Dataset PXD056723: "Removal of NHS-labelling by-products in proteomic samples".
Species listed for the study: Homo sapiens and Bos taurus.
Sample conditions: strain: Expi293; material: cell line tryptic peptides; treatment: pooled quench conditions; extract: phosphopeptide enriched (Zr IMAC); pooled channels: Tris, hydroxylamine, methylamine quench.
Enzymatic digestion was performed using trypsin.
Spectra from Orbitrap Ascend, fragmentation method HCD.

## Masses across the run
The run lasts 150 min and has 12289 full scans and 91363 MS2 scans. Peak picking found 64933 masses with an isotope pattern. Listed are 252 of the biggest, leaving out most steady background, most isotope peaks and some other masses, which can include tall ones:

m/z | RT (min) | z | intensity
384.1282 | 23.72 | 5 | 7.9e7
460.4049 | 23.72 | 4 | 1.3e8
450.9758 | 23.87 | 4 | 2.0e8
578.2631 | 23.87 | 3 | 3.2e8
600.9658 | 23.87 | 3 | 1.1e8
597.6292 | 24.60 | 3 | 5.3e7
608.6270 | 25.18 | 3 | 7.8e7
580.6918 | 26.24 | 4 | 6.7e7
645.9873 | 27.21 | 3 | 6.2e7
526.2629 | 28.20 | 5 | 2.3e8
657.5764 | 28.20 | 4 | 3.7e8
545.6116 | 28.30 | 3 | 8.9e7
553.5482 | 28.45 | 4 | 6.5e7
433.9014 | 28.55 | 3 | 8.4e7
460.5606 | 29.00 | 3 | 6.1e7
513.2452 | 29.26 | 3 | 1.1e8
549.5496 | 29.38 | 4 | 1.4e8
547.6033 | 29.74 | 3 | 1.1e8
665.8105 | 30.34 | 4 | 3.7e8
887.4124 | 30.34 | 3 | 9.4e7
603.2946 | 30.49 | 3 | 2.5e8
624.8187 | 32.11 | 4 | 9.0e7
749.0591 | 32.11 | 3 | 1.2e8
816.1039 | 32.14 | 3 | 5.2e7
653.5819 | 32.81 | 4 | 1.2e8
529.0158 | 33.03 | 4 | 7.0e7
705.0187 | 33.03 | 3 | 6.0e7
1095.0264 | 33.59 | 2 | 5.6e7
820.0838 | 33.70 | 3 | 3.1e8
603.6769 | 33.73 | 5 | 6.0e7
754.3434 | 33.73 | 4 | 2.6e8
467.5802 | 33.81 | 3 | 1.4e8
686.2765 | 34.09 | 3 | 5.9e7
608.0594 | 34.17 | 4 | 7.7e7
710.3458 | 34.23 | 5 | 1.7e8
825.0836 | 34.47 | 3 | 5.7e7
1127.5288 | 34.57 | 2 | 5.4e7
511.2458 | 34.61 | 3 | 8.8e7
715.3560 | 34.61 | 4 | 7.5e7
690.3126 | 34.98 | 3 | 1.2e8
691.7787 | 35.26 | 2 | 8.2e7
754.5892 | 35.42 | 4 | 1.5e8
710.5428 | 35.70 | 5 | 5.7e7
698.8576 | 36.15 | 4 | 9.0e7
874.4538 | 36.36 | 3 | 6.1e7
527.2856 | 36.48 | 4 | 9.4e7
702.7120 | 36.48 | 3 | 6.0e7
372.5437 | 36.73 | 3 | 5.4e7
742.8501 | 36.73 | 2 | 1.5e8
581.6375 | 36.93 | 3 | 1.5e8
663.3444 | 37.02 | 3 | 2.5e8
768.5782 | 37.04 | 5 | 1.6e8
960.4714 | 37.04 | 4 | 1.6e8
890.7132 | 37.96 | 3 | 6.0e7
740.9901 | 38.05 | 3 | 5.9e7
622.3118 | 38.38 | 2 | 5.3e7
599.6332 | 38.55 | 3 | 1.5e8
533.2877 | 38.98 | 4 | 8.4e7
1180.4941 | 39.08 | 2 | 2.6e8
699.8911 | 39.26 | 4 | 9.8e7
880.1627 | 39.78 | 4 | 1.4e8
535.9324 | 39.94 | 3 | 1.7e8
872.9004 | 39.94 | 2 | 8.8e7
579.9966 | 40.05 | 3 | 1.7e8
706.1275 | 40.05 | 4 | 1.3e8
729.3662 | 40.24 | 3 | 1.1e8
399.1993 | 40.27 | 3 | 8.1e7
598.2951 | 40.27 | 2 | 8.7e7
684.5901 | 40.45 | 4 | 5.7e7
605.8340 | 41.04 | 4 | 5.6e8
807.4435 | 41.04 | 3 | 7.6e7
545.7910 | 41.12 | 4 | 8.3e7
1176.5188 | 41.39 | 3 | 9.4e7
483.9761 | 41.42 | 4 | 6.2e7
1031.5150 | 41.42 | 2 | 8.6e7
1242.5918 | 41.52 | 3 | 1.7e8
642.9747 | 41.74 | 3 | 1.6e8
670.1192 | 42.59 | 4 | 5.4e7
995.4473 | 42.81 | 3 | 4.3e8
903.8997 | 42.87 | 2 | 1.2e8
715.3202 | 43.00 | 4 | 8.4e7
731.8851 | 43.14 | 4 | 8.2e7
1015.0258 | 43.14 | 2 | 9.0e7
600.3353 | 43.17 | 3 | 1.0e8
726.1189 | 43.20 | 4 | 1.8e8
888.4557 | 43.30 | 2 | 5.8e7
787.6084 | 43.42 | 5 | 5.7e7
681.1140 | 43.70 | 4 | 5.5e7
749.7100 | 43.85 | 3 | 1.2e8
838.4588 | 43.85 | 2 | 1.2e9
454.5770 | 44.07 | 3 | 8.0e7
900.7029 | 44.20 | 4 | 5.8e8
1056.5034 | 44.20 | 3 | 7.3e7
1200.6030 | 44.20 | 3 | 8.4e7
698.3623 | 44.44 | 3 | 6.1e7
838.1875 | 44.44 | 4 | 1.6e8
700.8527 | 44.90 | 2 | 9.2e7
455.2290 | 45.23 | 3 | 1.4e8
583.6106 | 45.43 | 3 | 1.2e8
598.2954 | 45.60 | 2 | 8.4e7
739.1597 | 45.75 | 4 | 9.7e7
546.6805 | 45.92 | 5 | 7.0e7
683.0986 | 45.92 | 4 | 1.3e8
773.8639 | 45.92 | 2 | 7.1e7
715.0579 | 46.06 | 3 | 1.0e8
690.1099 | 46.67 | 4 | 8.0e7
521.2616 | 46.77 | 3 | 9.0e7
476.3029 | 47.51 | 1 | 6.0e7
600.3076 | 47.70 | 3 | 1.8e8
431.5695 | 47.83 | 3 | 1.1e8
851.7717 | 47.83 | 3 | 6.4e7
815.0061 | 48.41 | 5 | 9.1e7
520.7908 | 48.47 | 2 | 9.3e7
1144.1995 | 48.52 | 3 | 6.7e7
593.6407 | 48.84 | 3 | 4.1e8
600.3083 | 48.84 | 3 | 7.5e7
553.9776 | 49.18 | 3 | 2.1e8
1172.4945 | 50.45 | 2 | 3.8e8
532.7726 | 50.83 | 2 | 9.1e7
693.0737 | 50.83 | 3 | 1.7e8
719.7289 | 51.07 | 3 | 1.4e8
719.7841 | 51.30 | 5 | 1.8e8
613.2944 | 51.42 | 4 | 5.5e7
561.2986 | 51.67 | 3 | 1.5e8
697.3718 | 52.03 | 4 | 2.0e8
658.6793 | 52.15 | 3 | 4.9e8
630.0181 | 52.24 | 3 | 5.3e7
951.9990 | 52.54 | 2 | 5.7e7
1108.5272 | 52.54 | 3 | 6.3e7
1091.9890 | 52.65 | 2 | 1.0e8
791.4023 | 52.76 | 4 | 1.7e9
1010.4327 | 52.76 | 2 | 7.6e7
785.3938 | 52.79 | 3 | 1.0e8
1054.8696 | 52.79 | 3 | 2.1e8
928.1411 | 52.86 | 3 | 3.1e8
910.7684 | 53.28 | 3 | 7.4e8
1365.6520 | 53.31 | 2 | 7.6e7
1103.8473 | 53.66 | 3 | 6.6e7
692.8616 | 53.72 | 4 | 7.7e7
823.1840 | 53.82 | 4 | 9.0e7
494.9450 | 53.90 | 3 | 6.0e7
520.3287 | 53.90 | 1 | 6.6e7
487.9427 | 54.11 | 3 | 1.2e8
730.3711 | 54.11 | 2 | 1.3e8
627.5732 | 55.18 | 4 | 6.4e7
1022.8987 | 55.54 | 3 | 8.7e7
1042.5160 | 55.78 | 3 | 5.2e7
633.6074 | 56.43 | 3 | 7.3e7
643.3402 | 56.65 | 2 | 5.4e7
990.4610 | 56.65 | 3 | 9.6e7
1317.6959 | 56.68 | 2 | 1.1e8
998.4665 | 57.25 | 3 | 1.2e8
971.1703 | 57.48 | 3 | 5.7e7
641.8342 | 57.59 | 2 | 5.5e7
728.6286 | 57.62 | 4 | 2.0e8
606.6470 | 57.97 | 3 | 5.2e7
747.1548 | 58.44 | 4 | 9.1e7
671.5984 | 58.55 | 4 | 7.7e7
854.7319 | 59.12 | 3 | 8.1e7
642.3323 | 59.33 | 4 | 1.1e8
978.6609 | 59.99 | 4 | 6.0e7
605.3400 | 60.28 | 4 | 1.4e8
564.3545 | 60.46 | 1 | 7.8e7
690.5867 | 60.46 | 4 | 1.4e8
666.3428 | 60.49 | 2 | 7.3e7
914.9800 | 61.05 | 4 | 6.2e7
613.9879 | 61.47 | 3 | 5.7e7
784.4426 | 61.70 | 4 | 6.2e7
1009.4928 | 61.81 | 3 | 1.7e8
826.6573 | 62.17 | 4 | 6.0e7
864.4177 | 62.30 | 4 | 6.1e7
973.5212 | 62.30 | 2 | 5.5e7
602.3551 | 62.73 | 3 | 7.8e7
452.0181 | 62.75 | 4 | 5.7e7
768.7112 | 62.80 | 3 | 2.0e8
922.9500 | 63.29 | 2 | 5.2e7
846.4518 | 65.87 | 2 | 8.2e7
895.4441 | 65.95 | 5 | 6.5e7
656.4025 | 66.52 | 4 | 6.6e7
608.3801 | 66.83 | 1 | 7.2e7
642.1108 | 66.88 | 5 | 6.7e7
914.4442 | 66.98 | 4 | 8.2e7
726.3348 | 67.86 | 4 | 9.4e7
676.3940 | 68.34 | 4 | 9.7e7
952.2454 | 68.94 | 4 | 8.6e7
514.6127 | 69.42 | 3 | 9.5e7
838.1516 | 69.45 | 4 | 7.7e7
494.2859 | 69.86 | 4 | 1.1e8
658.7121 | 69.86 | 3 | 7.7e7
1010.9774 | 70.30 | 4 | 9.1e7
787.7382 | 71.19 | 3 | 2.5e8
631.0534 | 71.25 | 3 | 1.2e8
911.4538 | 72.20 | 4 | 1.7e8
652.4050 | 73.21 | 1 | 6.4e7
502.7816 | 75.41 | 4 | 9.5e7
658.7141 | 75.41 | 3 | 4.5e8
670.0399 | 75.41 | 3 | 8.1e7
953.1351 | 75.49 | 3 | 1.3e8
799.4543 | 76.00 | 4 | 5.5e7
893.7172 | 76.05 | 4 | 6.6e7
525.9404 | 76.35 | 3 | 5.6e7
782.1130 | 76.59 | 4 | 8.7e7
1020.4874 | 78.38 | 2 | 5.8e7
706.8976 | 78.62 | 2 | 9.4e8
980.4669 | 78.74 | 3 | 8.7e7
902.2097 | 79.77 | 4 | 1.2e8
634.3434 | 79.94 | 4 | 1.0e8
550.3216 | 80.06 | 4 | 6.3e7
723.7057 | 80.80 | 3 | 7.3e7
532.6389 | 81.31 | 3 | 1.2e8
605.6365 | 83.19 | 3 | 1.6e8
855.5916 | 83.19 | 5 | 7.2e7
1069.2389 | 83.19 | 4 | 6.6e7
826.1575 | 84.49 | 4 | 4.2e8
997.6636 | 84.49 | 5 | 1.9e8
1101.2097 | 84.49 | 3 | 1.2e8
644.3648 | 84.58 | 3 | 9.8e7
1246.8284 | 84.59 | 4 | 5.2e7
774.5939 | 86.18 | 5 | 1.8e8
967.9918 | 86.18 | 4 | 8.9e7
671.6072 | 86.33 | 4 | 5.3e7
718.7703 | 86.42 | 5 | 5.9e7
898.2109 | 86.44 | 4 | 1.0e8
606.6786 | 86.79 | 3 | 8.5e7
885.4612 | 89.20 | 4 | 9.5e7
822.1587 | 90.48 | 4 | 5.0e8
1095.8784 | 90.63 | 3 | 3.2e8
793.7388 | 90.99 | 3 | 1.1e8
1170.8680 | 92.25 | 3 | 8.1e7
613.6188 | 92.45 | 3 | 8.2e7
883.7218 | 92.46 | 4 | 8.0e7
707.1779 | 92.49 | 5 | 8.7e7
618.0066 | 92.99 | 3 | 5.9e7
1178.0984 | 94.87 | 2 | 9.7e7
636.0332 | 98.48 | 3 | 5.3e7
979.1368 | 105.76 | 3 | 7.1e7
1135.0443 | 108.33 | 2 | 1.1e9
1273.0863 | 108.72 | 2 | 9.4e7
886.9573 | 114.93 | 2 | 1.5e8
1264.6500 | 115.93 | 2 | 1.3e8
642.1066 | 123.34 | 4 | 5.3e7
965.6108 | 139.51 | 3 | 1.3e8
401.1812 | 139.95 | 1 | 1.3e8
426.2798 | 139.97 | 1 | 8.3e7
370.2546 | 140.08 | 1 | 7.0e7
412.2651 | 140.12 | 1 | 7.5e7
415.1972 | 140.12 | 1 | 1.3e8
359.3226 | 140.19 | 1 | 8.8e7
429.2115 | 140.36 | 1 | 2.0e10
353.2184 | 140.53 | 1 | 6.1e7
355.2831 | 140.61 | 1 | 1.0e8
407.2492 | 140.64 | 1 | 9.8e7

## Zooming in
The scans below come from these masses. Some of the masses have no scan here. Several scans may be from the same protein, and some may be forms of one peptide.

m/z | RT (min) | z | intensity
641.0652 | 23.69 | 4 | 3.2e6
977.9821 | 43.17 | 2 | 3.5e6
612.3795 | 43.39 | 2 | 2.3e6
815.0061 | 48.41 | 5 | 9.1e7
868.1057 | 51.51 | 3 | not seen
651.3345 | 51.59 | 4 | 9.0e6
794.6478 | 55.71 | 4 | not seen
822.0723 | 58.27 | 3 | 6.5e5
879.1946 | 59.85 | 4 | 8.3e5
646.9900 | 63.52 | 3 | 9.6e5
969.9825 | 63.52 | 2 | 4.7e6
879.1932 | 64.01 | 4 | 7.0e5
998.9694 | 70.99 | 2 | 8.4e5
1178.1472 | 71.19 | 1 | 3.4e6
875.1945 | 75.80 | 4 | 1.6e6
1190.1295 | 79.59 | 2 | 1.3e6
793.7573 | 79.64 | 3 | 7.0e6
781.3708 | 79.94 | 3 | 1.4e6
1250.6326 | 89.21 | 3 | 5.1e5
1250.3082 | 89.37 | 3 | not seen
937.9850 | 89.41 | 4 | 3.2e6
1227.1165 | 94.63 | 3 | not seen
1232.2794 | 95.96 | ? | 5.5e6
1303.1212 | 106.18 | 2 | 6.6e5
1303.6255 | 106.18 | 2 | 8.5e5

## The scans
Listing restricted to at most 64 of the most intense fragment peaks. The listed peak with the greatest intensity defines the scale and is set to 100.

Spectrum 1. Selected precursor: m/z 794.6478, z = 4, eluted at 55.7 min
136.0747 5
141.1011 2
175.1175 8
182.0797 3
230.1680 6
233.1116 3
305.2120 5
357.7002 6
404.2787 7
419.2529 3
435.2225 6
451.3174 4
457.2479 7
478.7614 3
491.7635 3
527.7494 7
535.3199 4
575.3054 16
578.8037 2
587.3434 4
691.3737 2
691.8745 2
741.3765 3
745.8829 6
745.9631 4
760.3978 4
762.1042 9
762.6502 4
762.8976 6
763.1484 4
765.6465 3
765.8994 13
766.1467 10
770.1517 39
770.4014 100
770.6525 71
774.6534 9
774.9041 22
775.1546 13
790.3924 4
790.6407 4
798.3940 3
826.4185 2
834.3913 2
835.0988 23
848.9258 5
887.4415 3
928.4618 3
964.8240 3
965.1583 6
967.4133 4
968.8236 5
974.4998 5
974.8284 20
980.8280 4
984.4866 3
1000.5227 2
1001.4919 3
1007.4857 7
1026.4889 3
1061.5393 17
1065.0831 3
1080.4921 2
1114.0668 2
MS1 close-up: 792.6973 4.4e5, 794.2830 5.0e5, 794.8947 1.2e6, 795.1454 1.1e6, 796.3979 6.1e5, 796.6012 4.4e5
Annotation: 175.1175 is y(1) +R; 457.2479 is y(4) +PGQ; 357.7002 is y(6)^2+ +TR; 578.8037 is y(10)^2+; 848.9258 is y(16)^2+; 1061.5393 is y(21)^2+; 835.0988 is y(24)^3+ +PQR; 419.2529 is b(1) +(+304.21)-N; 527.7494 is b(6)^2+; 1026.4889 is y(9)-NH3; 575.3054 is b(3)-H3PO4; 478.7614 is b(6)-H3PO4^2+; 691.3737 is b(11)-H3PO4^2+; 770.1517 is precursor-H3PO4^4+; 790.3924 is precursor-NH3^4+; 305.2120 is tag ion; 691.8745 is b(11)-H3PO4^2+ isotope; 770.4014 is precursor-H3PO4^4+ isotope; 770.6525 is precursor-H3PO4^4+ 2nd isotope; 790.6407 is precursor-NH3^4+ isotope
Interpretation: (+304.21)-NSS(+79.97)PQRPAVSAPVGASEIAEETRPGQR (0.70); alternatively (+304.21)-NS(+79.97)SPQRPAVSAPVGASEIAEETRPGQR (0.20)
Too few site-determining ions to place the modification firmly.
From: Zinc finger protein 853 (ZNF853, P0CG23)

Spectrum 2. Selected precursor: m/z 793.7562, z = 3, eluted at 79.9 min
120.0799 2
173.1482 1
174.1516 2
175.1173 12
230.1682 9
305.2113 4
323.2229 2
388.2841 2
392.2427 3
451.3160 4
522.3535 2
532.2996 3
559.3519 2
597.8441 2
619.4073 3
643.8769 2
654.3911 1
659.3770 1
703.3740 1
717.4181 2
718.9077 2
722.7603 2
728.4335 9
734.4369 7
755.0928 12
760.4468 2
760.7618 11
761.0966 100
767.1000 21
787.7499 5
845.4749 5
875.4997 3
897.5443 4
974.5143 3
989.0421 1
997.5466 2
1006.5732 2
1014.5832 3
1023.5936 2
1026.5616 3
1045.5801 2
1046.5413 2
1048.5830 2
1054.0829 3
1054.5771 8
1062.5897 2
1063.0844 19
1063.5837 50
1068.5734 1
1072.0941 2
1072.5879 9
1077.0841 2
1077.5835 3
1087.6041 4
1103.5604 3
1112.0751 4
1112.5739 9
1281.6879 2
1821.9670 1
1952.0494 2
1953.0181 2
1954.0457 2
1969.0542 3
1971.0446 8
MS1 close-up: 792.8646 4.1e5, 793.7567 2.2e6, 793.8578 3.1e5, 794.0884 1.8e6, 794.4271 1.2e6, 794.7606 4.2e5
Annotation: 175.1173 is y(1) +R; 559.3519 is y(5); 717.4181 is y(7) +GT; 845.4749 is y(8) +Q; 974.5143 is y(9) +E; 1087.6041 is y(10) +L; 760.4468 is y(11)^2+ +K(+304.21); 875.4997 is y(13)^2+ +TE; 392.2427 is b(1) +(+304.21)-S; 703.3740 is b(7)^2+; 1046.5413 is b(14)^2+; 532.2996 is b(3)-H3PO4; 597.8441 is b(6)-H3PO4^2+; 654.3911 is b(7)-H3PO4^2+; 718.9077 is b(8)-H3PO4^2+; 997.5466 is b(14)-H3PO4^2+; 1054.0829 is b(15)-H3PO4^2+; 761.0966 is precursor-H3PO4^3+; 787.7499 is precursor-H2O^3+; 305.2113 is tag ion
Interpretation: (+304.21)-SAS(+79.97)TEK(+304.21)LEQGTSALIR (0.90)
From: MAP7 domain-containing protein 3 (MAP7D3, Q8IWC1)

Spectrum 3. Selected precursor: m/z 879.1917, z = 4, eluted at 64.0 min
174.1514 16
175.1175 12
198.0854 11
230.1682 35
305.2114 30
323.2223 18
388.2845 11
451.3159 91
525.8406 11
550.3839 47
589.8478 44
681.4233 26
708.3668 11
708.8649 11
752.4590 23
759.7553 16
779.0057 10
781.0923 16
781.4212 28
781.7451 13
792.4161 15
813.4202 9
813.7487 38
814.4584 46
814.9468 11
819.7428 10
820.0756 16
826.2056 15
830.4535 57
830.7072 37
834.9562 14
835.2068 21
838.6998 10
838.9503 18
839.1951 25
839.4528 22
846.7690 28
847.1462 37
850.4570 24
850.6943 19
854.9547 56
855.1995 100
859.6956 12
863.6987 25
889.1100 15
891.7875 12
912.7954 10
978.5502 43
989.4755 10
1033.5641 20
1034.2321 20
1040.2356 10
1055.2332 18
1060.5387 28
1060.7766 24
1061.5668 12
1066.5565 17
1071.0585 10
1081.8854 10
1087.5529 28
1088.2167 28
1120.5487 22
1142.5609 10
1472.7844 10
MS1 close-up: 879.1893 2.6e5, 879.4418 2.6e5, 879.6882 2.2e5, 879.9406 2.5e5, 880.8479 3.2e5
Annotation: 451.3159 is y(1) +K(+304.21); 550.3839 is y(2) +V; 681.4233 is y(3) +M; 752.4590 is y(4) +A; 978.5502 is y(6) +PE; 589.8478 is b(6)-H3PO4^2+; 305.2114 is tag ion
Interpretation: (+304.21)-ESVK(+304.21)GS(+79.97)PK(+304.21)ESM(+15.99)EAS(+79.97)PEAMVK(+304.21) (0.40); alternatively (+304.21)-ES(+79.97)VK(+304.21)GSPK(+304.21)ESM(+15.99)EAS(+79.97)PEAMVK(+304.21) (0.20); alternatively (+304.21)-ESVK(+304.21)GS(+79.97)PK(+304.21)ES(+79.97)M(+15.99)EASPEAMVK(+304.21) (0.15); alternatively (+304.21)-ES(+79.97)VK(+304.21)GS(+79.97)PK(+304.21)ESM(+15.99)EASPEAMVK(+304.21) (0.05); alternatively something else (0.20)
Too few site-determining ions to place the modification firmly.
From: MAP7 domain-containing protein 3 (MAP7D3, Q8IWC1), if the peptide is right

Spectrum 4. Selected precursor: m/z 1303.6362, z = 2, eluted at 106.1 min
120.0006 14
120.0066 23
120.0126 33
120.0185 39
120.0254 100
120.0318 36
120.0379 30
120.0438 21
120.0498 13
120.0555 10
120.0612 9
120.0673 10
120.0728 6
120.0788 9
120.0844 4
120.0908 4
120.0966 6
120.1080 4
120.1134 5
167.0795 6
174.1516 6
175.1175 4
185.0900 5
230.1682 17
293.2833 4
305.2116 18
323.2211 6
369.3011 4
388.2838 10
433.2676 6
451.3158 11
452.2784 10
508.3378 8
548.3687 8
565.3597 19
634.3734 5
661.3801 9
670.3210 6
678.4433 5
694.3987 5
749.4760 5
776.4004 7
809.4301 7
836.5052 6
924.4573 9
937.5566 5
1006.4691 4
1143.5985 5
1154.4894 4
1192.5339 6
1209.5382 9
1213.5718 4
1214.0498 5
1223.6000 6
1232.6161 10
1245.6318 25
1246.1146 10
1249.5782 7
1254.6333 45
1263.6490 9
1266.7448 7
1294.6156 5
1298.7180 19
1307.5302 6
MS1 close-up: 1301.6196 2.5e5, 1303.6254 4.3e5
Annotation: 451.3158 is y(1) +K(+304.21); 508.3378 is y(2) +G; 678.4433 is y(4) +LG; 749.4760 is y(5) +A; 836.5052 is y(6) +S; 937.5566 is y(7) +T; 1298.7180 is y(10) +PTY; 452.2784 is b(1) +(+304.21)-F; 565.3597 is b(2) +L; 694.3987 is b(3) +E; 809.4301 is b(4) +D; 924.4573 is b(5) +D; 1307.5302 is b(8) +T(+79.97)SD; 1209.5382 is b(8)-H3PO4; 1294.6156 is precursor-NH3^2+; 120.0788 is F immonium; 305.2116 is tag ion
Interpretation: (+304.21)-FLEDDT(+79.97)SDPTYTSALGGK(+304.21) picked at isotope +1 (0.50); alternatively (+304.21)-FLEDDTS(+79.97)DPTYTSALGGK(+304.21) picked at isotope +1 (0.40)
Too few site-determining ions to place the modification firmly.
From: Ephrin type-B receptor 2 (EPHB2, P29323)

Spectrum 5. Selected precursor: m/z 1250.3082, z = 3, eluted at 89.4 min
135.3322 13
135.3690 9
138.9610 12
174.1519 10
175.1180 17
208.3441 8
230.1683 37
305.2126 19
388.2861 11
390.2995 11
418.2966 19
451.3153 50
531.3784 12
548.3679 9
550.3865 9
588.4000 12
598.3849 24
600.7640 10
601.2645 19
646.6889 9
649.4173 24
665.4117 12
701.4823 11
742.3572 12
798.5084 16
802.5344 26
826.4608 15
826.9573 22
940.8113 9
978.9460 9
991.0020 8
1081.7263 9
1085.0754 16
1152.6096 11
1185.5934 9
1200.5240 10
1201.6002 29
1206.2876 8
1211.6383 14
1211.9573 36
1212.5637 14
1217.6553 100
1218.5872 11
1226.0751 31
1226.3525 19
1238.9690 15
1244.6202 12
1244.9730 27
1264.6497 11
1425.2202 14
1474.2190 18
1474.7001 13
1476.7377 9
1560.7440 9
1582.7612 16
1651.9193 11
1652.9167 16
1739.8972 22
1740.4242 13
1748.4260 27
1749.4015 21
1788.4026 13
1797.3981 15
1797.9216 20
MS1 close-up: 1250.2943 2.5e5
Annotation: 451.3153 is y(1) +K(+304.21); 649.4173 is y(3) +PT; 1081.7263 is y(4) +K(+304.21); 1474.2190 is y(22)^2+; 418.2966 is b(1) +(+304.21)-L; 531.3784 is b(2) +L; 588.4000 is b(3) +G; 701.4823 is b(4) +L; 802.5344 is b(5) +T; 1085.0754 is y(14)-H3PO4^2+; 1425.2202 is y(22)-H3PO4^2+; 390.2995 is a(1); 1217.6553 is precursor-H3PO4^3+; 1244.6202 is precursor-NH3^3+; 305.2126 is tag ion
Interpretation: (+304.21)-LLGLTPPEGGAGDRS(+79.97)EEEASSTEK(+304.21)PTK(+304.21) (0.30); alternatively (+304.21)-LLGLTPPEGGAGDRSEEEAS(+79.97)STEK(+304.21)PTK(+304.21) (0.25); alternatively (+304.21)-LLGLTPPEGGAGDRSEEEASS(+79.97)TEK(+304.21)PTK(+304.21) (0.25); alternatively (+304.21)-LLGLTPPEGGAGDRSEEEASST(+79.97)EK(+304.21)PTK(+304.21) (0.05)
Too few site-determining ions to place the modification firmly.
From: Nucleolar protein 12 (NOL12, Q9UGY1)

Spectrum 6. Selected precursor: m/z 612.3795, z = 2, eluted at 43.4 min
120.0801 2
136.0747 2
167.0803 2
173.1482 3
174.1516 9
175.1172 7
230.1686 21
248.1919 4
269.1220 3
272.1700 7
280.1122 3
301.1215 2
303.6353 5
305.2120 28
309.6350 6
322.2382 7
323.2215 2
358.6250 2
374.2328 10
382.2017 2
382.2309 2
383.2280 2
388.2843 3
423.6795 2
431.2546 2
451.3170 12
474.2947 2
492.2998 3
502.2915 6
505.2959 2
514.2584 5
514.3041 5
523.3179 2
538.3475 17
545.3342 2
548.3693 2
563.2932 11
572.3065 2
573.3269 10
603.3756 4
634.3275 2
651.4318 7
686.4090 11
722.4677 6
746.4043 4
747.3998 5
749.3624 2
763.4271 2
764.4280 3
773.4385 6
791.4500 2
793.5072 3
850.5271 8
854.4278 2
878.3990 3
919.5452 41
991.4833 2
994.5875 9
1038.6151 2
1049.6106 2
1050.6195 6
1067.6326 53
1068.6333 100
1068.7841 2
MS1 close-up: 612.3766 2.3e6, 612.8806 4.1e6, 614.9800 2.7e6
Annotation: 451.3170 is y(1) +K(+304.21); 538.3475 is y(2) +S; 651.4318 is y(3) +L; 573.3269 is b(4); 686.4090 is b(5) +L; 773.4385 is b(6) +S; 545.3342 is a(4); 603.3756 is precursor-H2O^2+; 305.2120 is tag ion
Interpretation: (+304.21)-GGPGLSK(+304.21) (0.75); alternatively something else (0.25)
From: FYN-binding protein 1 (FYB1, O15117), if the peptide is right

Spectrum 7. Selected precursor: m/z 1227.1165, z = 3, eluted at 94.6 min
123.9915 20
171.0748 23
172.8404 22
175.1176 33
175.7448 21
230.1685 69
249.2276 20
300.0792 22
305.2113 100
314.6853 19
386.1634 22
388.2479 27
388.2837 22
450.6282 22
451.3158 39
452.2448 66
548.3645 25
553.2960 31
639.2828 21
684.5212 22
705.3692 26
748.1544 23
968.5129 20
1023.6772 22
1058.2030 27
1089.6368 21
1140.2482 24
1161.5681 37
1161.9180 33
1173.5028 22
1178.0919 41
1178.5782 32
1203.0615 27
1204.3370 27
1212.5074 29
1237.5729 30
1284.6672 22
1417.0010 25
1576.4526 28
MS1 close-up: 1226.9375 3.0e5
Annotation: none made
Interpretation: no reliable match

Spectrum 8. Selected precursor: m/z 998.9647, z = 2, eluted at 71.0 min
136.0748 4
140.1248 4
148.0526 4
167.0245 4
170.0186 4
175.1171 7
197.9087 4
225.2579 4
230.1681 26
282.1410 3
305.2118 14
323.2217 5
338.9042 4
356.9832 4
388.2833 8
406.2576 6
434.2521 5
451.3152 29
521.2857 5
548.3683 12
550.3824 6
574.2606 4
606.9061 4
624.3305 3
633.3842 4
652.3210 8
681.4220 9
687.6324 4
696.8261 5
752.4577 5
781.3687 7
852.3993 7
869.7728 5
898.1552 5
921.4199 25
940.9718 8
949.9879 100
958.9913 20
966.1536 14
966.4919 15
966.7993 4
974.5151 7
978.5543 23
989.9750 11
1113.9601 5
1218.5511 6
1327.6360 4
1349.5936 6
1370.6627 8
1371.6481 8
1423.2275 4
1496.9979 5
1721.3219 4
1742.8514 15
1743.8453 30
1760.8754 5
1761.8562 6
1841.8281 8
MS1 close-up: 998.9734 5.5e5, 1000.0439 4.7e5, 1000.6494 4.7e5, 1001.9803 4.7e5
Annotation: 451.3152 is y(1) +K(+304.21); 550.3824 is y(2) +V; 681.4220 is y(3) +M; 752.4577 is y(4) +A; 978.5543 is y(6) +PE; 434.2521 is b(1) +(+304.21)-E; 521.2857 is b(2) +S; 652.3210 is b(3) +M; 781.3687 is b(4) +E; 852.3993 is b(5) +A; 921.4199 is b(6)-H3PO4; 1218.5511 is b(9)-H3PO4; 1349.5936 is b(10)-H3PO4; 406.2576 is a(1); 624.3305 is a(3); 949.9879 is precursor-H3PO4^2+; 989.9750 is precursor-H2O^2+; 305.2118 is tag ion
Interpretation: (+304.21)-ESMEAS(+79.97)PEAMVK(+304.21) (0.90)
From: MAP7 domain-containing protein 3 (MAP7D3, Q8IWC1)

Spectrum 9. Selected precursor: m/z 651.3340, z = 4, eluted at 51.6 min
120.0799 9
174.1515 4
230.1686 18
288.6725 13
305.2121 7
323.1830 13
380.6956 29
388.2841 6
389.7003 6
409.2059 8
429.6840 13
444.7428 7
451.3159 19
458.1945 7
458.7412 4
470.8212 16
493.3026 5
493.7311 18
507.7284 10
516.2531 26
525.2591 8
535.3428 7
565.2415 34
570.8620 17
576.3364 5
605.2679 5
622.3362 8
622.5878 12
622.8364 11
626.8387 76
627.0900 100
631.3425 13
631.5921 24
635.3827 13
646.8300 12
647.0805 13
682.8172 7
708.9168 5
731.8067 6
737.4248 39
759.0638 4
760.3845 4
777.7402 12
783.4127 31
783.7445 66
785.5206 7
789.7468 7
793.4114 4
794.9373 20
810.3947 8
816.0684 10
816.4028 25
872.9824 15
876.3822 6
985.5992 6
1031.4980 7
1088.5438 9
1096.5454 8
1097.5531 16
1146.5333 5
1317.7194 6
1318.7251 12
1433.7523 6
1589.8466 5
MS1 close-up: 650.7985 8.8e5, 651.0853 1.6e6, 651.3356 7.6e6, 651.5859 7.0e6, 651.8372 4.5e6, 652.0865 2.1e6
Annotation: 451.3159 is y(1) +K(+304.21); 470.8212 is y(3)^2+ +GK(+304.21); 535.3428 is y(4)^2+ +E; 570.8620 is y(5)^2+ +A; 635.3827 is y(6)^2+ +E; 708.9168 is y(7)^2+ +F; 737.4248 is y(8)^2+ +G; 794.9373 is y(9)^2+ +D; 872.9824 is y(11)^2+ +GV; 576.3364 is b(2) +(+304.21)-RD; 288.6725 is b(2)^2+; 429.6840 is b(4)^2+ +S(+79.97)D; 458.1945 is b(5)^2+ +G; 507.7284 is b(6)^2+ +V; 565.2415 is b(7)^2+ +D; 731.8067 is b(10)^2+ +GFE; 323.1830 is b(3)-H3PO4^2+; 760.3845 is b(4)-H3PO4; 380.6956 is b(4)-H3PO4^2+; 409.2059 is b(5)-H3PO4^2+; 458.7412 is b(6)-H3PO4^2+; 1031.4980 is b(7)-H3PO4; 516.2531 is b(7)-H3PO4^2+; 682.8172 is b(10)-H3PO4^2+; 626.8387 is precursor-H3PO4^4+; 646.8300 is precursor-H2O^4+; 647.0805 is precursor-NH3^4+; 120.0799 is F immonium; 305.2121 is tag ion; 627.0900 is precursor-H3PO4^4+ isotope
Interpretation: (+304.21)-RDS(+79.97)DGVDGFEAEGK(+304.21)K(+304.21) (0.99)
From: Zinc finger RNA-binding protein (ZFR, Q96KR1)

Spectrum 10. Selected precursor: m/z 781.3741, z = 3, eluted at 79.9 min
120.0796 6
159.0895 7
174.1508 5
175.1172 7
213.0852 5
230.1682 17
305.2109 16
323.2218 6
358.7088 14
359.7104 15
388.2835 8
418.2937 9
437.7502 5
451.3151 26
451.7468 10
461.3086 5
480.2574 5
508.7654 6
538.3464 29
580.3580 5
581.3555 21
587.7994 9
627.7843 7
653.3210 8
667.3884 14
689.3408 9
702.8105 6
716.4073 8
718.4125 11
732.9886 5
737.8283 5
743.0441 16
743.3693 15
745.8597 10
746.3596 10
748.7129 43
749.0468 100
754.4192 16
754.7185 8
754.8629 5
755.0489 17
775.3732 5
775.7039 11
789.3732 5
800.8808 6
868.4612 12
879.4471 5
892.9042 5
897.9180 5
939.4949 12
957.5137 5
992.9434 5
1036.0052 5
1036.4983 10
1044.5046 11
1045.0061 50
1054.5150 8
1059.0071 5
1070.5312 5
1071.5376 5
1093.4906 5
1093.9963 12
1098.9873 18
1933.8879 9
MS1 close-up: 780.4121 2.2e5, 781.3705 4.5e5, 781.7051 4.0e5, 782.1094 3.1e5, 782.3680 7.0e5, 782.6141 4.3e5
Annotation: 451.3151 is y(1) +K(+304.21); 538.3464 is y(2) +S; 667.3884 is y(3) +E; 754.4192 is y(4) +S; 868.4612 is y(5) +N; 939.4949 is y(6) +A; 1070.5312 is y(7) +M; 461.3086 is b(1) +(+304.21)-R; 737.8283 is b(10)^2+; 716.4073 is b(3)-H3PO4; 358.7088 is b(3)-H3PO4^2+; 451.7468 is b(4)-H3PO4^2+; 480.2574 is b(5)-H3PO4^2+; 508.7654 is b(6)-H3PO4^2+; 587.7994 is b(8)-H3PO4^2+; 627.7843 is b(8)-H2O^2+; 653.3210 is b(9)-H3PO4^2+; 745.8597 is b(11)-H3PO4^2+; 789.3732 is b(12)-H3PO4^2+; 748.7129 is precursor-H3PO4^3+; 775.3732 is precursor-H2O^3+; 159.0895 is W immonium; 305.2109 is tag ion; 746.3596 is b(11)-H3PO4^2+ isotope; 749.0468 is precursor-H3PO4^3+ isotope; 775.7039 is precursor-H2O^3+ isotope; 1071.5376 is y(7) isotope
Interpretation: (+304.21)-RWS(+79.97)WGGSAMANSESK(+304.21) (0.99)
From: MAP7 domain-containing protein 3 (MAP7D3, Q8IWC1)

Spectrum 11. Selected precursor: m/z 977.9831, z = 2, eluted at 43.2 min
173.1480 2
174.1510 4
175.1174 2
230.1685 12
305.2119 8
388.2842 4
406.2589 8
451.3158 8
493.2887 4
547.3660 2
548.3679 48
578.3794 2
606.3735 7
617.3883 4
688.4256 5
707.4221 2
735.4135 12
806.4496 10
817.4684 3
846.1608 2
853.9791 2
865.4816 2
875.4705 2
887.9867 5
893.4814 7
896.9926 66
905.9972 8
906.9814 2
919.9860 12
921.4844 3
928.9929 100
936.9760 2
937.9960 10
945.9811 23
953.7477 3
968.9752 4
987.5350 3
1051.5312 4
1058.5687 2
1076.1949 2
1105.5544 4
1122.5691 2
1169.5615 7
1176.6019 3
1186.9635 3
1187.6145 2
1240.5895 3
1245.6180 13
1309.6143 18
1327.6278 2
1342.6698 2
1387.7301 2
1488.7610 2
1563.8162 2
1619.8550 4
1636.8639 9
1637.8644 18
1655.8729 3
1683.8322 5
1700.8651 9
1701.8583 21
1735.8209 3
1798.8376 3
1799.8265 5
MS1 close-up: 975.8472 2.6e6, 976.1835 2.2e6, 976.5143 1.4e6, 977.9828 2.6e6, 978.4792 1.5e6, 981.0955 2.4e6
Annotation: 451.3158 is y(1) +K(+304.21); 548.3679 is y(2) +P; 406.2589 is b(1) +(+304.21)-T; 493.2887 is b(2) +S; 606.3735 is b(3) +L; 735.4135 is b(4) +E; 806.4496 is b(5) +A; 893.4814 is b(6) +S; 1169.5615 is b(8) +M(+15.99)E; 1240.5895 is b(9) +A; 617.3883 is y(3)-H3PO4; 688.4256 is y(4)-H3PO4; 817.4684 is y(5)-H3PO4; 1051.5312 is y(7)-H3PO4; 1122.5691 is y(8)-H3PO4; 875.4705 is b(6)-H2O; 1105.5544 is b(8)-CH4SO; 1176.6019 is b(9)-CH4SO; 1309.6143 is b(10)-H3PO4; 578.3794 is a(3); 707.4221 is a(4); 865.4816 is a(6); 928.9929 is precursor-H3PO4^2+; 945.9811 is precursor-CH4SO^2+; 968.9752 is precursor-H2O^2+; 305.2119 is tag ion
Interpretation: (+304.21)-TSLEASM(+15.99)EAS(+79.97)PK(+304.21) (0.99)
From: MAP7 domain-containing protein 3 (MAP7D3, Q8IWC1)

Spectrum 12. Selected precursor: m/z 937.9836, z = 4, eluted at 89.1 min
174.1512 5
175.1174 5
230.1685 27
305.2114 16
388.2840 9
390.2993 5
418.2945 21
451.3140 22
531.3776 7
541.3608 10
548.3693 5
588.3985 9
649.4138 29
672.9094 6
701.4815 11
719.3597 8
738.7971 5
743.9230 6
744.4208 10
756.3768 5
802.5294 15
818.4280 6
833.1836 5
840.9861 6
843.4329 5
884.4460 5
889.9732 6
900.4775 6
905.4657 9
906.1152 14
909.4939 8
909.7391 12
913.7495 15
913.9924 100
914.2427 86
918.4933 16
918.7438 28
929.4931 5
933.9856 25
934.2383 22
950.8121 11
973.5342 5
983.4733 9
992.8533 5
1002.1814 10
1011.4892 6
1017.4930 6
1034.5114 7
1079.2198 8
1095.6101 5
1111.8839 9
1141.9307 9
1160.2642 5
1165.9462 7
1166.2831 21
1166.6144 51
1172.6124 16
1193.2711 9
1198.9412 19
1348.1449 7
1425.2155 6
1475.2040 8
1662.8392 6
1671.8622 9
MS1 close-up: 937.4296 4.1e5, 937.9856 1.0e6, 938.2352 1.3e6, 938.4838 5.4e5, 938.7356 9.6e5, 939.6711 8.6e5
Annotation: 451.3140 is y(1) +K(+304.21); 649.4138 is y(3) +PT; 541.3608 is y(4)^2+ +K(+304.21); 756.3768 is y(14)^3+; 418.2945 is b(1) +(+304.21)-L; 531.3776 is b(2) +L; 588.3985 is b(3) +G; 701.4815 is b(4) +L; 802.5294 is b(5) +T; 1425.2155 is y(22)-H3PO4^2+; 390.2993 is a(1); 305.2114 is tag ion
Interpretation: (+304.21)-LLGLTPPEGGAGDRS(+79.97)EEEASSTEK(+304.21)PTK(+304.21) (0.30); alternatively (+304.21)-LLGLTPPEGGAGDRSEEEAS(+79.97)STEK(+304.21)PTK(+304.21) (0.25); alternatively (+304.21)-LLGLTPPEGGAGDRSEEEASS(+79.97)TEK(+304.21)PTK(+304.21) (0.25); alternatively (+304.21)-LLGLTPPEGGAGDRSEEEASST(+79.97)EK(+304.21)PTK(+304.21) (0.05)
Too few site-determining ions to place the modification firmly.
From: Nucleolar protein 12 (NOL12, Q9UGY1)

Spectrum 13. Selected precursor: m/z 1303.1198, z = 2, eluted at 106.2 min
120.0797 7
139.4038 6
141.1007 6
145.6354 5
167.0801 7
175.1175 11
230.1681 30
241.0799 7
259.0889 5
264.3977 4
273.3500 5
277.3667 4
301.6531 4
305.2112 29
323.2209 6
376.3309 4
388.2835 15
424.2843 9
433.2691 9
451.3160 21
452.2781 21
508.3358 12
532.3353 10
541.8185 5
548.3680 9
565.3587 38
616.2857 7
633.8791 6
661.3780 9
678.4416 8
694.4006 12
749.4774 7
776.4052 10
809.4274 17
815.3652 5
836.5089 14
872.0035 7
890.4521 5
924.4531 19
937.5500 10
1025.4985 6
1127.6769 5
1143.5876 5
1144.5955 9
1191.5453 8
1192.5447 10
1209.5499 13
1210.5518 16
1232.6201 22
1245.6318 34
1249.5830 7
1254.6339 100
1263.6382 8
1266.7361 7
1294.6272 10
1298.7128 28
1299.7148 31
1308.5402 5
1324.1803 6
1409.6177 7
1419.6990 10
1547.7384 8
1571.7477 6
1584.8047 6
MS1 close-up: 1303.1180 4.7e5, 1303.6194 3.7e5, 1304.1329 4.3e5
Annotation: 451.3160 is y(1) +K(+304.21); 508.3358 is y(2) +G; 678.4416 is y(4) +LG; 749.4774 is y(5) +A; 836.5089 is y(6) +S; 937.5500 is y(7) +T; 1298.7128 is y(10) +PTY; 452.2781 is b(1) +(+304.21)-F; 565.3587 is b(2) +L; 694.4006 is b(3) +E; 809.4274 is b(4) +D; 924.4531 is b(5) +D; 1025.4985 is b(6) +T; 1209.5499 is b(8)-H3PO4; 424.2843 is a(1); 120.0797 is F immonium; 305.2112 is tag ion; 1210.5518 is b(8)-H3PO4 isotope; 1299.7148 is y(10) isotope
Interpretation: (+304.21)-FLEDDTS(+79.97)DPTYTSALGGK(+304.21) (0.95)
From: Ephrin type-B receptor 2 (EPHB2, P29323)

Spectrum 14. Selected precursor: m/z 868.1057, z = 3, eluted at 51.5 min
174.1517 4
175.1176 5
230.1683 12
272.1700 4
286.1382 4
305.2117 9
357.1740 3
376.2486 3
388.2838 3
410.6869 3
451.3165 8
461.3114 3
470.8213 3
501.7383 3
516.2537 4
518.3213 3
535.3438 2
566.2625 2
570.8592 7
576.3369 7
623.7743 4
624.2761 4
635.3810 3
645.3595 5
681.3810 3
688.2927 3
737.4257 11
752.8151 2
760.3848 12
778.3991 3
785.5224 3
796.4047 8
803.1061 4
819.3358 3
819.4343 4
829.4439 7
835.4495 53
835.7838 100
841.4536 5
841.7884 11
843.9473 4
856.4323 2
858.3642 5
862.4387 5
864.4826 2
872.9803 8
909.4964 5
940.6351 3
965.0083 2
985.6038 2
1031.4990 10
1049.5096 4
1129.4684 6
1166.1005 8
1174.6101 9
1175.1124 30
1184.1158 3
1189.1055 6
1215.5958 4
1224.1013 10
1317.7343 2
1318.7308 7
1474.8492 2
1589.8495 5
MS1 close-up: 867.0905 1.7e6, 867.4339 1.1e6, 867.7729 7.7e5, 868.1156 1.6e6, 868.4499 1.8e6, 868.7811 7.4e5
Same neutral mass as scan 9, in a different charge state and at about the same time. The peaks in common include scan 9's b(2), y(1), y(3)^2+, y(4)^2+, y(5)^2+, y(6)^2+, y(8)^2+ and y(11)^2+.
Annotation: 451.3165 is y(1) +K(+304.21); 940.6351 is y(3) +GK(+304.21); 470.8213 is y(3)^2+; 535.3438 is y(4)^2+ +E; 570.8592 is y(5)^2+ +A; 635.3810 is y(6)^2+ +E; 737.4257 is y(8)^2+ +GF; 872.9803 is y(11)^2+ +GVD; 461.3114 is b(1) +(+304.21)-R; 576.3369 is b(2) +D; 858.3642 is b(4) +S(+79.97)D; 1129.4684 is b(7) +GVD; 965.0083 is y(13)-H3PO4^2+; 645.3595 is b(3)-H3PO4; 760.3848 is b(4)-H3PO4; 1031.4990 is b(7)-H3PO4; 516.2537 is b(7)-H3PO4^2+; 835.4495 is precursor-H3PO4^3+; 862.4387 is precursor-NH3^3+; 305.2117 is tag ion; 835.7838 is precursor-H3PO4^3+ isotope
Interpretation: (+304.21)-RDS(+79.97)DGVDGFEAEGK(+304.21)K(+304.21) (0.99)
From: Zinc finger RNA-binding protein (ZFR, Q96KR1)

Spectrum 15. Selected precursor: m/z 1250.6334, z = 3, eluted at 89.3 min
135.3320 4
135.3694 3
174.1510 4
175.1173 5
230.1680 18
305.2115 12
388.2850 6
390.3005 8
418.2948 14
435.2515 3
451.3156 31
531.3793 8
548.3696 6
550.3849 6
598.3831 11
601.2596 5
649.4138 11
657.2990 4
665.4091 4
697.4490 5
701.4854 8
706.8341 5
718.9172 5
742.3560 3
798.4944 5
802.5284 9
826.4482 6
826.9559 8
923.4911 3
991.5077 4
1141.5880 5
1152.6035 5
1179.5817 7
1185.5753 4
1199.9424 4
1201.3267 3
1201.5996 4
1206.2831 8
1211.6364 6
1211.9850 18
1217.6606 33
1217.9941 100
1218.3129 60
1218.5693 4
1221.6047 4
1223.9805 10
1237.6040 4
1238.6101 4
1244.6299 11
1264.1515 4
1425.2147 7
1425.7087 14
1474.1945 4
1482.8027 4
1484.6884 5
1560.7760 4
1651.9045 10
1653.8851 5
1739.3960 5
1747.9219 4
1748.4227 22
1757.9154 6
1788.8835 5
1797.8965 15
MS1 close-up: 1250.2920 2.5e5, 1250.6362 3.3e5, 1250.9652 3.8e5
Annotation: 451.3156 is y(1) +K(+304.21); 649.4138 is y(3) +PT; 1474.1945 is y(22)^2+; 418.2948 is b(1) +(+304.21)-L; 531.3793 is b(2) +L; 701.4854 is b(4) +GL; 802.5284 is b(5) +T; 1482.8027 is b(13); 1179.5817 is b(21)^2+; 1425.2147 is y(22)-H3PO4^2+; 1560.7760 is y(25)-H3PO4^2+; 390.3005 is a(1); 1217.6606 is precursor-H3PO4^3+; 1244.6299 is precursor-NH3^3+; 305.2115 is tag ion; 1217.9941 is precursor-H3PO4^3+ isotope; 1425.7087 is y(22)-H3PO4^2+ isotope
Interpretation: (+304.21)-LLGLTPPEGGAGDRSEEEASST(+79.97)EK(+304.21)PTK(+304.21) picked at isotope +1 (0.30); alternatively (+304.21)-LLGLTPPEGGAGDRSEEEAS(+79.97)STEK(+304.21)PTK(+304.21) picked at isotope +1 (0.20); alternatively (+304.21)-LLGLTPPEGGAGDRSEEEASS(+79.97)TEK(+304.21)PTK(+304.21) picked at isotope +1 (0.20); alternatively (+304.21)-LLGLTPPEGGAGDRS(+79.97)EEEASSTEK(+304.21)PTK(+304.21) picked at isotope +1 (0.20)
Too few site-determining ions to place the modification firmly.
From: Nucleolar protein 12 (NOL12, Q9UGY1)

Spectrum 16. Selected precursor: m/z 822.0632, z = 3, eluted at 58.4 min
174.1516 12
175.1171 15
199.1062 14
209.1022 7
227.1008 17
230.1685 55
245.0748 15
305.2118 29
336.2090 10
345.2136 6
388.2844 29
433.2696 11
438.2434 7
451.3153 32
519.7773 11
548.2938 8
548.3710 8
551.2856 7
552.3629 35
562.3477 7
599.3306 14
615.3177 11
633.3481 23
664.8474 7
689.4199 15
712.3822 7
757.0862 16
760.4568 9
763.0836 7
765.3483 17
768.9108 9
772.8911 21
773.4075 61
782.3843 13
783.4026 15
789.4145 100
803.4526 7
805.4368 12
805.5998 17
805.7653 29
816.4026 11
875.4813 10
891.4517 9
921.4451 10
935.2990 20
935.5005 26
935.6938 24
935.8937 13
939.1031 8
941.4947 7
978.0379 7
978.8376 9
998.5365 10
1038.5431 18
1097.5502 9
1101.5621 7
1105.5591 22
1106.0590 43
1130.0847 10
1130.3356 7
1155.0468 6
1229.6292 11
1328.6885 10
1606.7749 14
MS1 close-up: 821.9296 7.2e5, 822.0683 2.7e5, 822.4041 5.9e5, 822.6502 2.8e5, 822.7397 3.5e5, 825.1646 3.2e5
Annotation: 451.3153 is y(1) +K(+304.21); 552.3629 is y(2) +T; 689.4199 is y(3) +H; 345.2136 is y(3)^2+; 760.4568 is y(4) +A; 875.4813 is y(5) +D; 438.2434 is y(5)^2+; 1038.5431 is y(6) +Y; 519.7773 is y(6)^2+; 336.2090 is y(3)-H2O^2+; 1101.5621 is b(7)-H3PO4; 551.2856 is b(7)-H3PO4^2+; 1229.6292 is b(8)-H3PO4; 615.3177 is b(8)-H3PO4^2+; 1328.6885 is b(9)-H3PO4; 664.8474 is b(9)-H3PO4^2+; 1606.7749 is b(11)-H3PO4; 789.4145 is precursor-H3PO4^3+; 816.4026 is precursor-NH3^3+; 305.2118 is tag ion
Interpretation: (+42.01)-ADELS(+79.97)EK(+304.21)QVYDAHTK(+304.21) (0.90)
From: Caveolin-1 (CAV1, Q03135)

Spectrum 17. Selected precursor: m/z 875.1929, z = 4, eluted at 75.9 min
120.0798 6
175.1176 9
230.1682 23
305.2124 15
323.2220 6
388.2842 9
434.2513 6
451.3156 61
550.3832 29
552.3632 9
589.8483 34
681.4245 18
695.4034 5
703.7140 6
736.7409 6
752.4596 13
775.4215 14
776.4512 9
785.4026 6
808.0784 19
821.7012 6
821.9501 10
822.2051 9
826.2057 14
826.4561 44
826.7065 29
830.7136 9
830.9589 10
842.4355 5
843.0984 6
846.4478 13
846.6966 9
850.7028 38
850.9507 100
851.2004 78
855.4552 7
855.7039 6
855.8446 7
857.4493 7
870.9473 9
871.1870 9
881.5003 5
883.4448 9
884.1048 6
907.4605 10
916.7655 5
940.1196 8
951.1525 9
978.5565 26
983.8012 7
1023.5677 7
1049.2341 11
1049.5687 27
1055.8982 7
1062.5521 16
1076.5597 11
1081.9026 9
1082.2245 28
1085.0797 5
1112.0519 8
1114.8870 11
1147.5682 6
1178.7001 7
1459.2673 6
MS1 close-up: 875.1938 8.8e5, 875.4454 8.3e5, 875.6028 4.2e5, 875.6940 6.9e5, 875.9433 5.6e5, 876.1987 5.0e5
Annotation: 451.3156 is y(1) +K(+304.21); 550.3832 is y(2) +V; 681.4245 is y(3) +M; 752.4596 is y(4) +A; 881.5003 is y(5) +E; 978.5565 is y(6) +P; 434.2513 is b(1) +(+304.21)-E; 1062.5521 is y(14)-H3PO4^2+; 1178.7001 is b(6)-H3PO4; 589.8483 is b(6)-H3PO4^2+; 850.7028 is precursor-H3PO4^4+; 305.2124 is tag ion; 850.9507 is precursor-H3PO4^4+ isotope; 851.2004 is precursor-H3PO4^4+ 2nd isotope
Interpretation: (+304.21)-ESVK(+304.21)GS(+79.97)PK(+304.21)ESMEAS(+79.97)PEAMVK(+304.21) (0.45); alternatively (+304.21)-ESVK(+304.21)GS(+79.97)PK(+304.21)ES(+79.97)MEASPEAMVK(+304.21) (0.20); alternatively (+304.21)-ES(+79.97)VK(+304.21)GSPK(+304.21)ESMEAS(+79.97)PEAMVK(+304.21) (0.15); alternatively (+304.21)-ES(+79.97)VK(+304.21)GSPK(+304.21)ES(+79.97)MEASPEAMVK(+304.21) (0.05)
Too few site-determining ions to place the modification firmly.
From: MAP7 domain-containing protein 3 (MAP7D3, Q8IWC1)

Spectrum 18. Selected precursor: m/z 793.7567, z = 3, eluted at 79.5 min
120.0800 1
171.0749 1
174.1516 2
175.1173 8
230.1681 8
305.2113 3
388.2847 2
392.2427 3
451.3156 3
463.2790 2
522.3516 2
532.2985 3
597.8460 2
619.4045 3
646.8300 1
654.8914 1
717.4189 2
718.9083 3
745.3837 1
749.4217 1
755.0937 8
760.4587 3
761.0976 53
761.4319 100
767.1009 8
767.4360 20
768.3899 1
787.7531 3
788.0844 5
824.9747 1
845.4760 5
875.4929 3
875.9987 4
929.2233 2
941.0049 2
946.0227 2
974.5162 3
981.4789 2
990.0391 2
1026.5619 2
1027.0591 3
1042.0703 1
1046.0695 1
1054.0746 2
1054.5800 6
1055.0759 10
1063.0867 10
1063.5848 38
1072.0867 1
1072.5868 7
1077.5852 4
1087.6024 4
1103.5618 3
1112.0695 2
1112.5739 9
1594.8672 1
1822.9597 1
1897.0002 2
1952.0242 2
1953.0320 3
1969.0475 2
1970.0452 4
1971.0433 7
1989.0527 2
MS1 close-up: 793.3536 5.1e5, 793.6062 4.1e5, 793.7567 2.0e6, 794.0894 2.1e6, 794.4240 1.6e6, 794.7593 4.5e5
The same precursor as scan 2 and at about the same time. Shared peaks include scan 2's b(1), y(1), y(7), y(8), y(9), y(10), y(11)^2+ and y(13)^2+.
Annotation: 175.1173 is y(1) +R; 717.4189 is y(7); 845.4760 is y(8) +Q; 974.5162 is y(9) +E; 1087.6024 is y(10) +L; 760.4587 is y(11)^2+ +K(+304.21); 824.9747 is y(12)^2+ +E; 875.4929 is y(13)^2+ +T; 392.2427 is b(1) +(+304.21)-S; 463.2790 is b(2) +A; 646.8300 is b(6)^2+; 532.2985 is b(3)-H3PO4; 597.8460 is b(6)-H3PO4^2+; 718.9083 is b(8)-H3PO4^2+; 941.0049 is b(13)-H3PO4^2+; 981.4789 is b(13)-NH3^2+; 761.0976 is precursor-H3PO4^3+; 787.7531 is precursor-H2O^3+; 788.0844 is precursor-NH3^3+; 305.2113 is tag ion; 761.4319 is precursor-H3PO4^3+ isotope; 875.9987 is y(13)^2+ isotope
Interpretation: (+304.21)-SAS(+79.97)TEK(+304.21)LEQGTSALIR (0.95)
From: MAP7 domain-containing protein 3 (MAP7D3, Q8IWC1)

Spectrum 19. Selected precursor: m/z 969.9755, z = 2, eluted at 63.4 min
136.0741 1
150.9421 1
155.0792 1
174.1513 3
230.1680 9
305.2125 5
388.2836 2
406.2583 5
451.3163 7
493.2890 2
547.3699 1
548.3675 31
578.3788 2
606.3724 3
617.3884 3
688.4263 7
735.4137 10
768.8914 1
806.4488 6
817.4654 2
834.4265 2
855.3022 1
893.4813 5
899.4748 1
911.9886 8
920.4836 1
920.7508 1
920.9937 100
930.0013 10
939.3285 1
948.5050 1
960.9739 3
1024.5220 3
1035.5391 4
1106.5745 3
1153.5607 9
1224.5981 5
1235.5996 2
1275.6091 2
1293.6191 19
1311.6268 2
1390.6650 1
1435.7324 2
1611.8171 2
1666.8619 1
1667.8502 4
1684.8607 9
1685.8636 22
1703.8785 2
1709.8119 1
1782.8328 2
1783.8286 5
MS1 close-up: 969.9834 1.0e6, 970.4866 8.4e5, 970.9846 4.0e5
Against scan 11, this peptide measures about 16.02 Da lighter. Shared peaks include scan 11's b(1), b(2), b(3), b(4), b(5), b(6), y(1) and y(2). Shifted by that mass: that scan's b(8) to 1153.5607, b(9) to 1224.5981.
Annotation: 451.3163 is y(1) +K(+304.21); 548.3675 is y(2) +P; 406.2583 is b(1) +(+304.21)-T; 493.2890 is b(2) +S; 606.3724 is b(3) +L; 735.4137 is b(4) +E; 806.4488 is b(5) +A; 893.4813 is b(6) +S; 1024.5220 is b(7) +M; 1153.5607 is b(8) +E; 1224.5981 is b(9) +A; 617.3884 is y(3)-H3PO4; 688.4263 is y(4)-H3PO4; 817.4654 is y(5)-H3PO4; 948.5050 is y(6)-H3PO4; 1035.5391 is y(7)-H3PO4; 1106.5745 is y(8)-H3PO4; 1435.7324 is y(11)-H3PO4; 1293.6191 is b(10)-H3PO4; 1390.6650 is b(11)-H3PO4; 578.3788 is a(3); 920.9937 is precursor-H3PO4^2+; 960.9739 is precursor-H2O^2+; 305.2125 is tag ion
Interpretation: (+304.21)-TSLEASMEAS(+79.97)PK(+304.21) (0.99)
From: MAP7 domain-containing protein 3 (MAP7D3, Q8IWC1)

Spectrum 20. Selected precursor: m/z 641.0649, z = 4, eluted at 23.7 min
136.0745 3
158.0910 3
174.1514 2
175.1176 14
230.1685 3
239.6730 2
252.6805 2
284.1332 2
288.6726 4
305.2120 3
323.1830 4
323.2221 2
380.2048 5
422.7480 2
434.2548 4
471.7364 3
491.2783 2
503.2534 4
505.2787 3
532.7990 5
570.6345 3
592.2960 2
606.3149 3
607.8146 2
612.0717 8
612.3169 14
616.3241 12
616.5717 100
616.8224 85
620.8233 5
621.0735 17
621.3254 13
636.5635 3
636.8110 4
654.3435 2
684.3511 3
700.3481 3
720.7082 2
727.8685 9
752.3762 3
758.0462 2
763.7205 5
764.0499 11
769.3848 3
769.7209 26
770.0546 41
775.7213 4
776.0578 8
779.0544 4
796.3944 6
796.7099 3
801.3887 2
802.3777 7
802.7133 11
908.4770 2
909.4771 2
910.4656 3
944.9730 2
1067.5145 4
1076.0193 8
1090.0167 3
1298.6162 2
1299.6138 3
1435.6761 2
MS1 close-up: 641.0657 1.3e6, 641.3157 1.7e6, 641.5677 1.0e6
Annotation: 175.1176 is y(1) +R; 503.2534 is y(4) +QAE; 532.7990 is y(6)^2+ +K(+304.21)E; 684.3511 is y(9)^2+ +STD; 727.8685 is y(10)^2+ +S; 796.3944 is y(11)^2+ +H; 288.6726 is b(2)^2+ +(+304.21)-RD; 158.0910 is y(1)-NH3; 323.1830 is b(3)-H3PO4^2+; 380.2048 is b(4)-H3PO4^2+; 505.2787 is b(6)-H3PO4^2+; 700.3481 is b(10)-H3PO4^2+; 616.5717 is precursor-H3PO4^4+; 636.5635 is precursor-H2O^4+; 636.8110 is precursor-NH3^4+; 305.2120 is tag ion; 616.8224 is precursor-H3PO4^4+ isotope
Interpretation: (+304.21)-RDS(+79.97)NLHSSTDK(+304.21)EQAER (0.99)
From: MAP7 domain-containing protein 3 (MAP7D3, Q8IWC1)

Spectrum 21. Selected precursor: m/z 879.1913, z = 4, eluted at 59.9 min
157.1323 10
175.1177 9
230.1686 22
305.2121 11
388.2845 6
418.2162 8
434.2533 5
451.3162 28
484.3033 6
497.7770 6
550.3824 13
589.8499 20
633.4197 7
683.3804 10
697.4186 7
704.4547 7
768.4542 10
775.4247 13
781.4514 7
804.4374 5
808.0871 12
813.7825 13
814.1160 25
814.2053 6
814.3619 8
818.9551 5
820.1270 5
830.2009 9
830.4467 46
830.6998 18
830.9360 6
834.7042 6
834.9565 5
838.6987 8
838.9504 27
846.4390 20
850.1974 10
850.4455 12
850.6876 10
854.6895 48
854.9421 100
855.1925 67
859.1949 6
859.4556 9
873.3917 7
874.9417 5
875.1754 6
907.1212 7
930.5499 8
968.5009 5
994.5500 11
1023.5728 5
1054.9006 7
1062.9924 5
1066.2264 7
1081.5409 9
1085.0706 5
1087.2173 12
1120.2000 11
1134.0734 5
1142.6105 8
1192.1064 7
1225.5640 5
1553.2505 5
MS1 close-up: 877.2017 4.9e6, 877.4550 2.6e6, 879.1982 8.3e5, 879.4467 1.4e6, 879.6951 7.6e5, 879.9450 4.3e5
Annotation: 451.3162 is y(1) +K(+304.21); 550.3824 is y(2) +V; 697.4186 is y(3) +M(+15.99); 768.4542 is y(4) +A; 994.5500 is y(6) +PE; 497.7770 is y(6)^2+; 434.2533 is b(1) +(+304.21)-E; 633.4197 is y(3)-CH4SO; 704.4547 is y(4)-CH4SO; 930.5499 is y(6)-CH4SO; 589.8499 is b(6)-H3PO4^2+; 874.9417 is precursor-NH3^4+; 305.2121 is tag ion
Interpretation: (+304.21)-ESVK(+304.21)GS(+79.97)PK(+304.21)ESMEAS(+79.97)PEAM(+15.99)VK(+304.21) (0.45); alternatively (+304.21)-ESVK(+304.21)GS(+79.97)PK(+304.21)ES(+79.97)MEASPEAM(+15.99)VK(+304.21) (0.15); alternatively (+304.21)-ES(+79.97)VK(+304.21)GSPK(+304.21)ESMEAS(+79.97)PEAM(+15.99)VK(+304.21) (0.15); alternatively (+304.21)-ES(+79.97)VK(+304.21)GSPK(+304.21)ES(+79.97)MEASPEAM(+15.99)VK(+304.21) (0.05); alternatively something else (0.20)
Too few site-determining ions to place the modification firmly.
From: MAP7 domain-containing protein 3 (MAP7D3, Q8IWC1)

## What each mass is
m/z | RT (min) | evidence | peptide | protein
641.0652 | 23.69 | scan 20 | (+304.21)-RDS(+79.97)NLHSSTDK(+304.21)EQAER | MAP7D3
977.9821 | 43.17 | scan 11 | (+304.21)-TSLEASM(+15.99)EAS(+79.97)PK(+304.21) | MAP7D3
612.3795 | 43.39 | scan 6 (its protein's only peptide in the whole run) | (+304.21)-GGPGLSK(+304.21) (uncertain) | FYB1, if the peptide is right (rests on one peptide)
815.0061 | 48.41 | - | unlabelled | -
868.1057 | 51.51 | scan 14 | (+304.21)-RDS(+79.97)DGVDGFEAEGK(+304.21)K(+304.21) | ZFR
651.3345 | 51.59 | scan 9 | (+304.21)-RDS(+79.97)DGVDGFEAEGK(+304.21)K(+304.21) | ZFR
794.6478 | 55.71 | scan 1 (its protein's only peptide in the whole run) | (+304.21)-NSS(+79.97)PQRPAVSAPVGASEIAEETRPGQR (site uncertain) | ZNF853 (rests on one peptide)
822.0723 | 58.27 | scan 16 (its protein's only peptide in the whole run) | (+42.01)-ADELS(+79.97)EK(+304.21)QVYDAHTK(+304.21) | CAV1 (rests on one peptide)
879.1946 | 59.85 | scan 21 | (+304.21)-ESVK(+304.21)GS(+79.97)PK(+304.21)ESMEAS(+79.97)PEAM(+15.99)VK(+304.21) (site uncertain) | MAP7D3
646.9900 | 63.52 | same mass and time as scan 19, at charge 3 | (+304.21)-TSLEASMEAS(+79.97)PK(+304.21) | MAP7D3
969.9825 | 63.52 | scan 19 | (+304.21)-TSLEASMEAS(+79.97)PK(+304.21) | MAP7D3
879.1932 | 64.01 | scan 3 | (+304.21)-ESVK(+304.21)GS(+79.97)PK(+304.21)ESM(+15.99)EAS(+79.97)PEAMVK(+304.21) (only a guess) | MAP7D3, if the peptide is right
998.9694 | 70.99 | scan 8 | (+304.21)-ESMEAS(+79.97)PEAMVK(+304.21) | MAP7D3
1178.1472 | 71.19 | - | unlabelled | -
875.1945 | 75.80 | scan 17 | (+304.21)-ESVK(+304.21)GS(+79.97)PK(+304.21)ESMEAS(+79.97)PEAMVK(+304.21) (site uncertain) | MAP7D3
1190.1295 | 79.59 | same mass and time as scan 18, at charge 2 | (+304.21)-SAS(+79.97)TEK(+304.21)LEQGTSALIR | MAP7D3
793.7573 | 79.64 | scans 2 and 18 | (+304.21)-SAS(+79.97)TEK(+304.21)LEQGTSALIR | MAP7D3
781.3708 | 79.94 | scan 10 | (+304.21)-RWS(+79.97)WGGSAMANSESK(+304.21) | MAP7D3
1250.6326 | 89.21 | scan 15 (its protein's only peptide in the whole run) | (+304.21)-LLGLTPPEGGAGDRSEEEASST(+79.97)EK(+304.21)PTK(+304.21) picked at isotope +1 (site uncertain) | NOL12 (rests on one peptide)
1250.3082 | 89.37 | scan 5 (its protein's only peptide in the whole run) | (+304.21)-LLGLTPPEGGAGDRS(+79.97)EEEASSTEK(+304.21)PTK(+304.21) (site uncertain) | NOL12 (rests on one peptide)
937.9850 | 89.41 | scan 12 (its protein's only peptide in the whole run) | (+304.21)-LLGLTPPEGGAGDRS(+79.97)EEEASSTEK(+304.21)PTK(+304.21) (site uncertain) | NOL12 (rests on one peptide)
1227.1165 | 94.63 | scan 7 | unlabelled | -
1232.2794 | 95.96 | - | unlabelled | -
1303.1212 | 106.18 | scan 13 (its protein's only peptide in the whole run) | (+304.21)-FLEDDTS(+79.97)DPTYTSALGGK(+304.21) | EPHB2 (rests on one peptide)
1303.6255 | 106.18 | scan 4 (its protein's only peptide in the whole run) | (+304.21)-FLEDDT(+79.97)SDPTYTSALGGK(+304.21) picked at isotope +1 (site uncertain) | EPHB2 (rests on one peptide)

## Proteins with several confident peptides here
- Scans 2, 8, 10, 11, 17, 18, 19, 20 and 21: 6 peptides of MAP7 domain-containing protein 3 (MAP7D3, Q8IWC1). These scans cover residues 163-177, 183-198, 227-242, 428-447 and 452-463 of its 876 residues. Scan 3 may belong here too.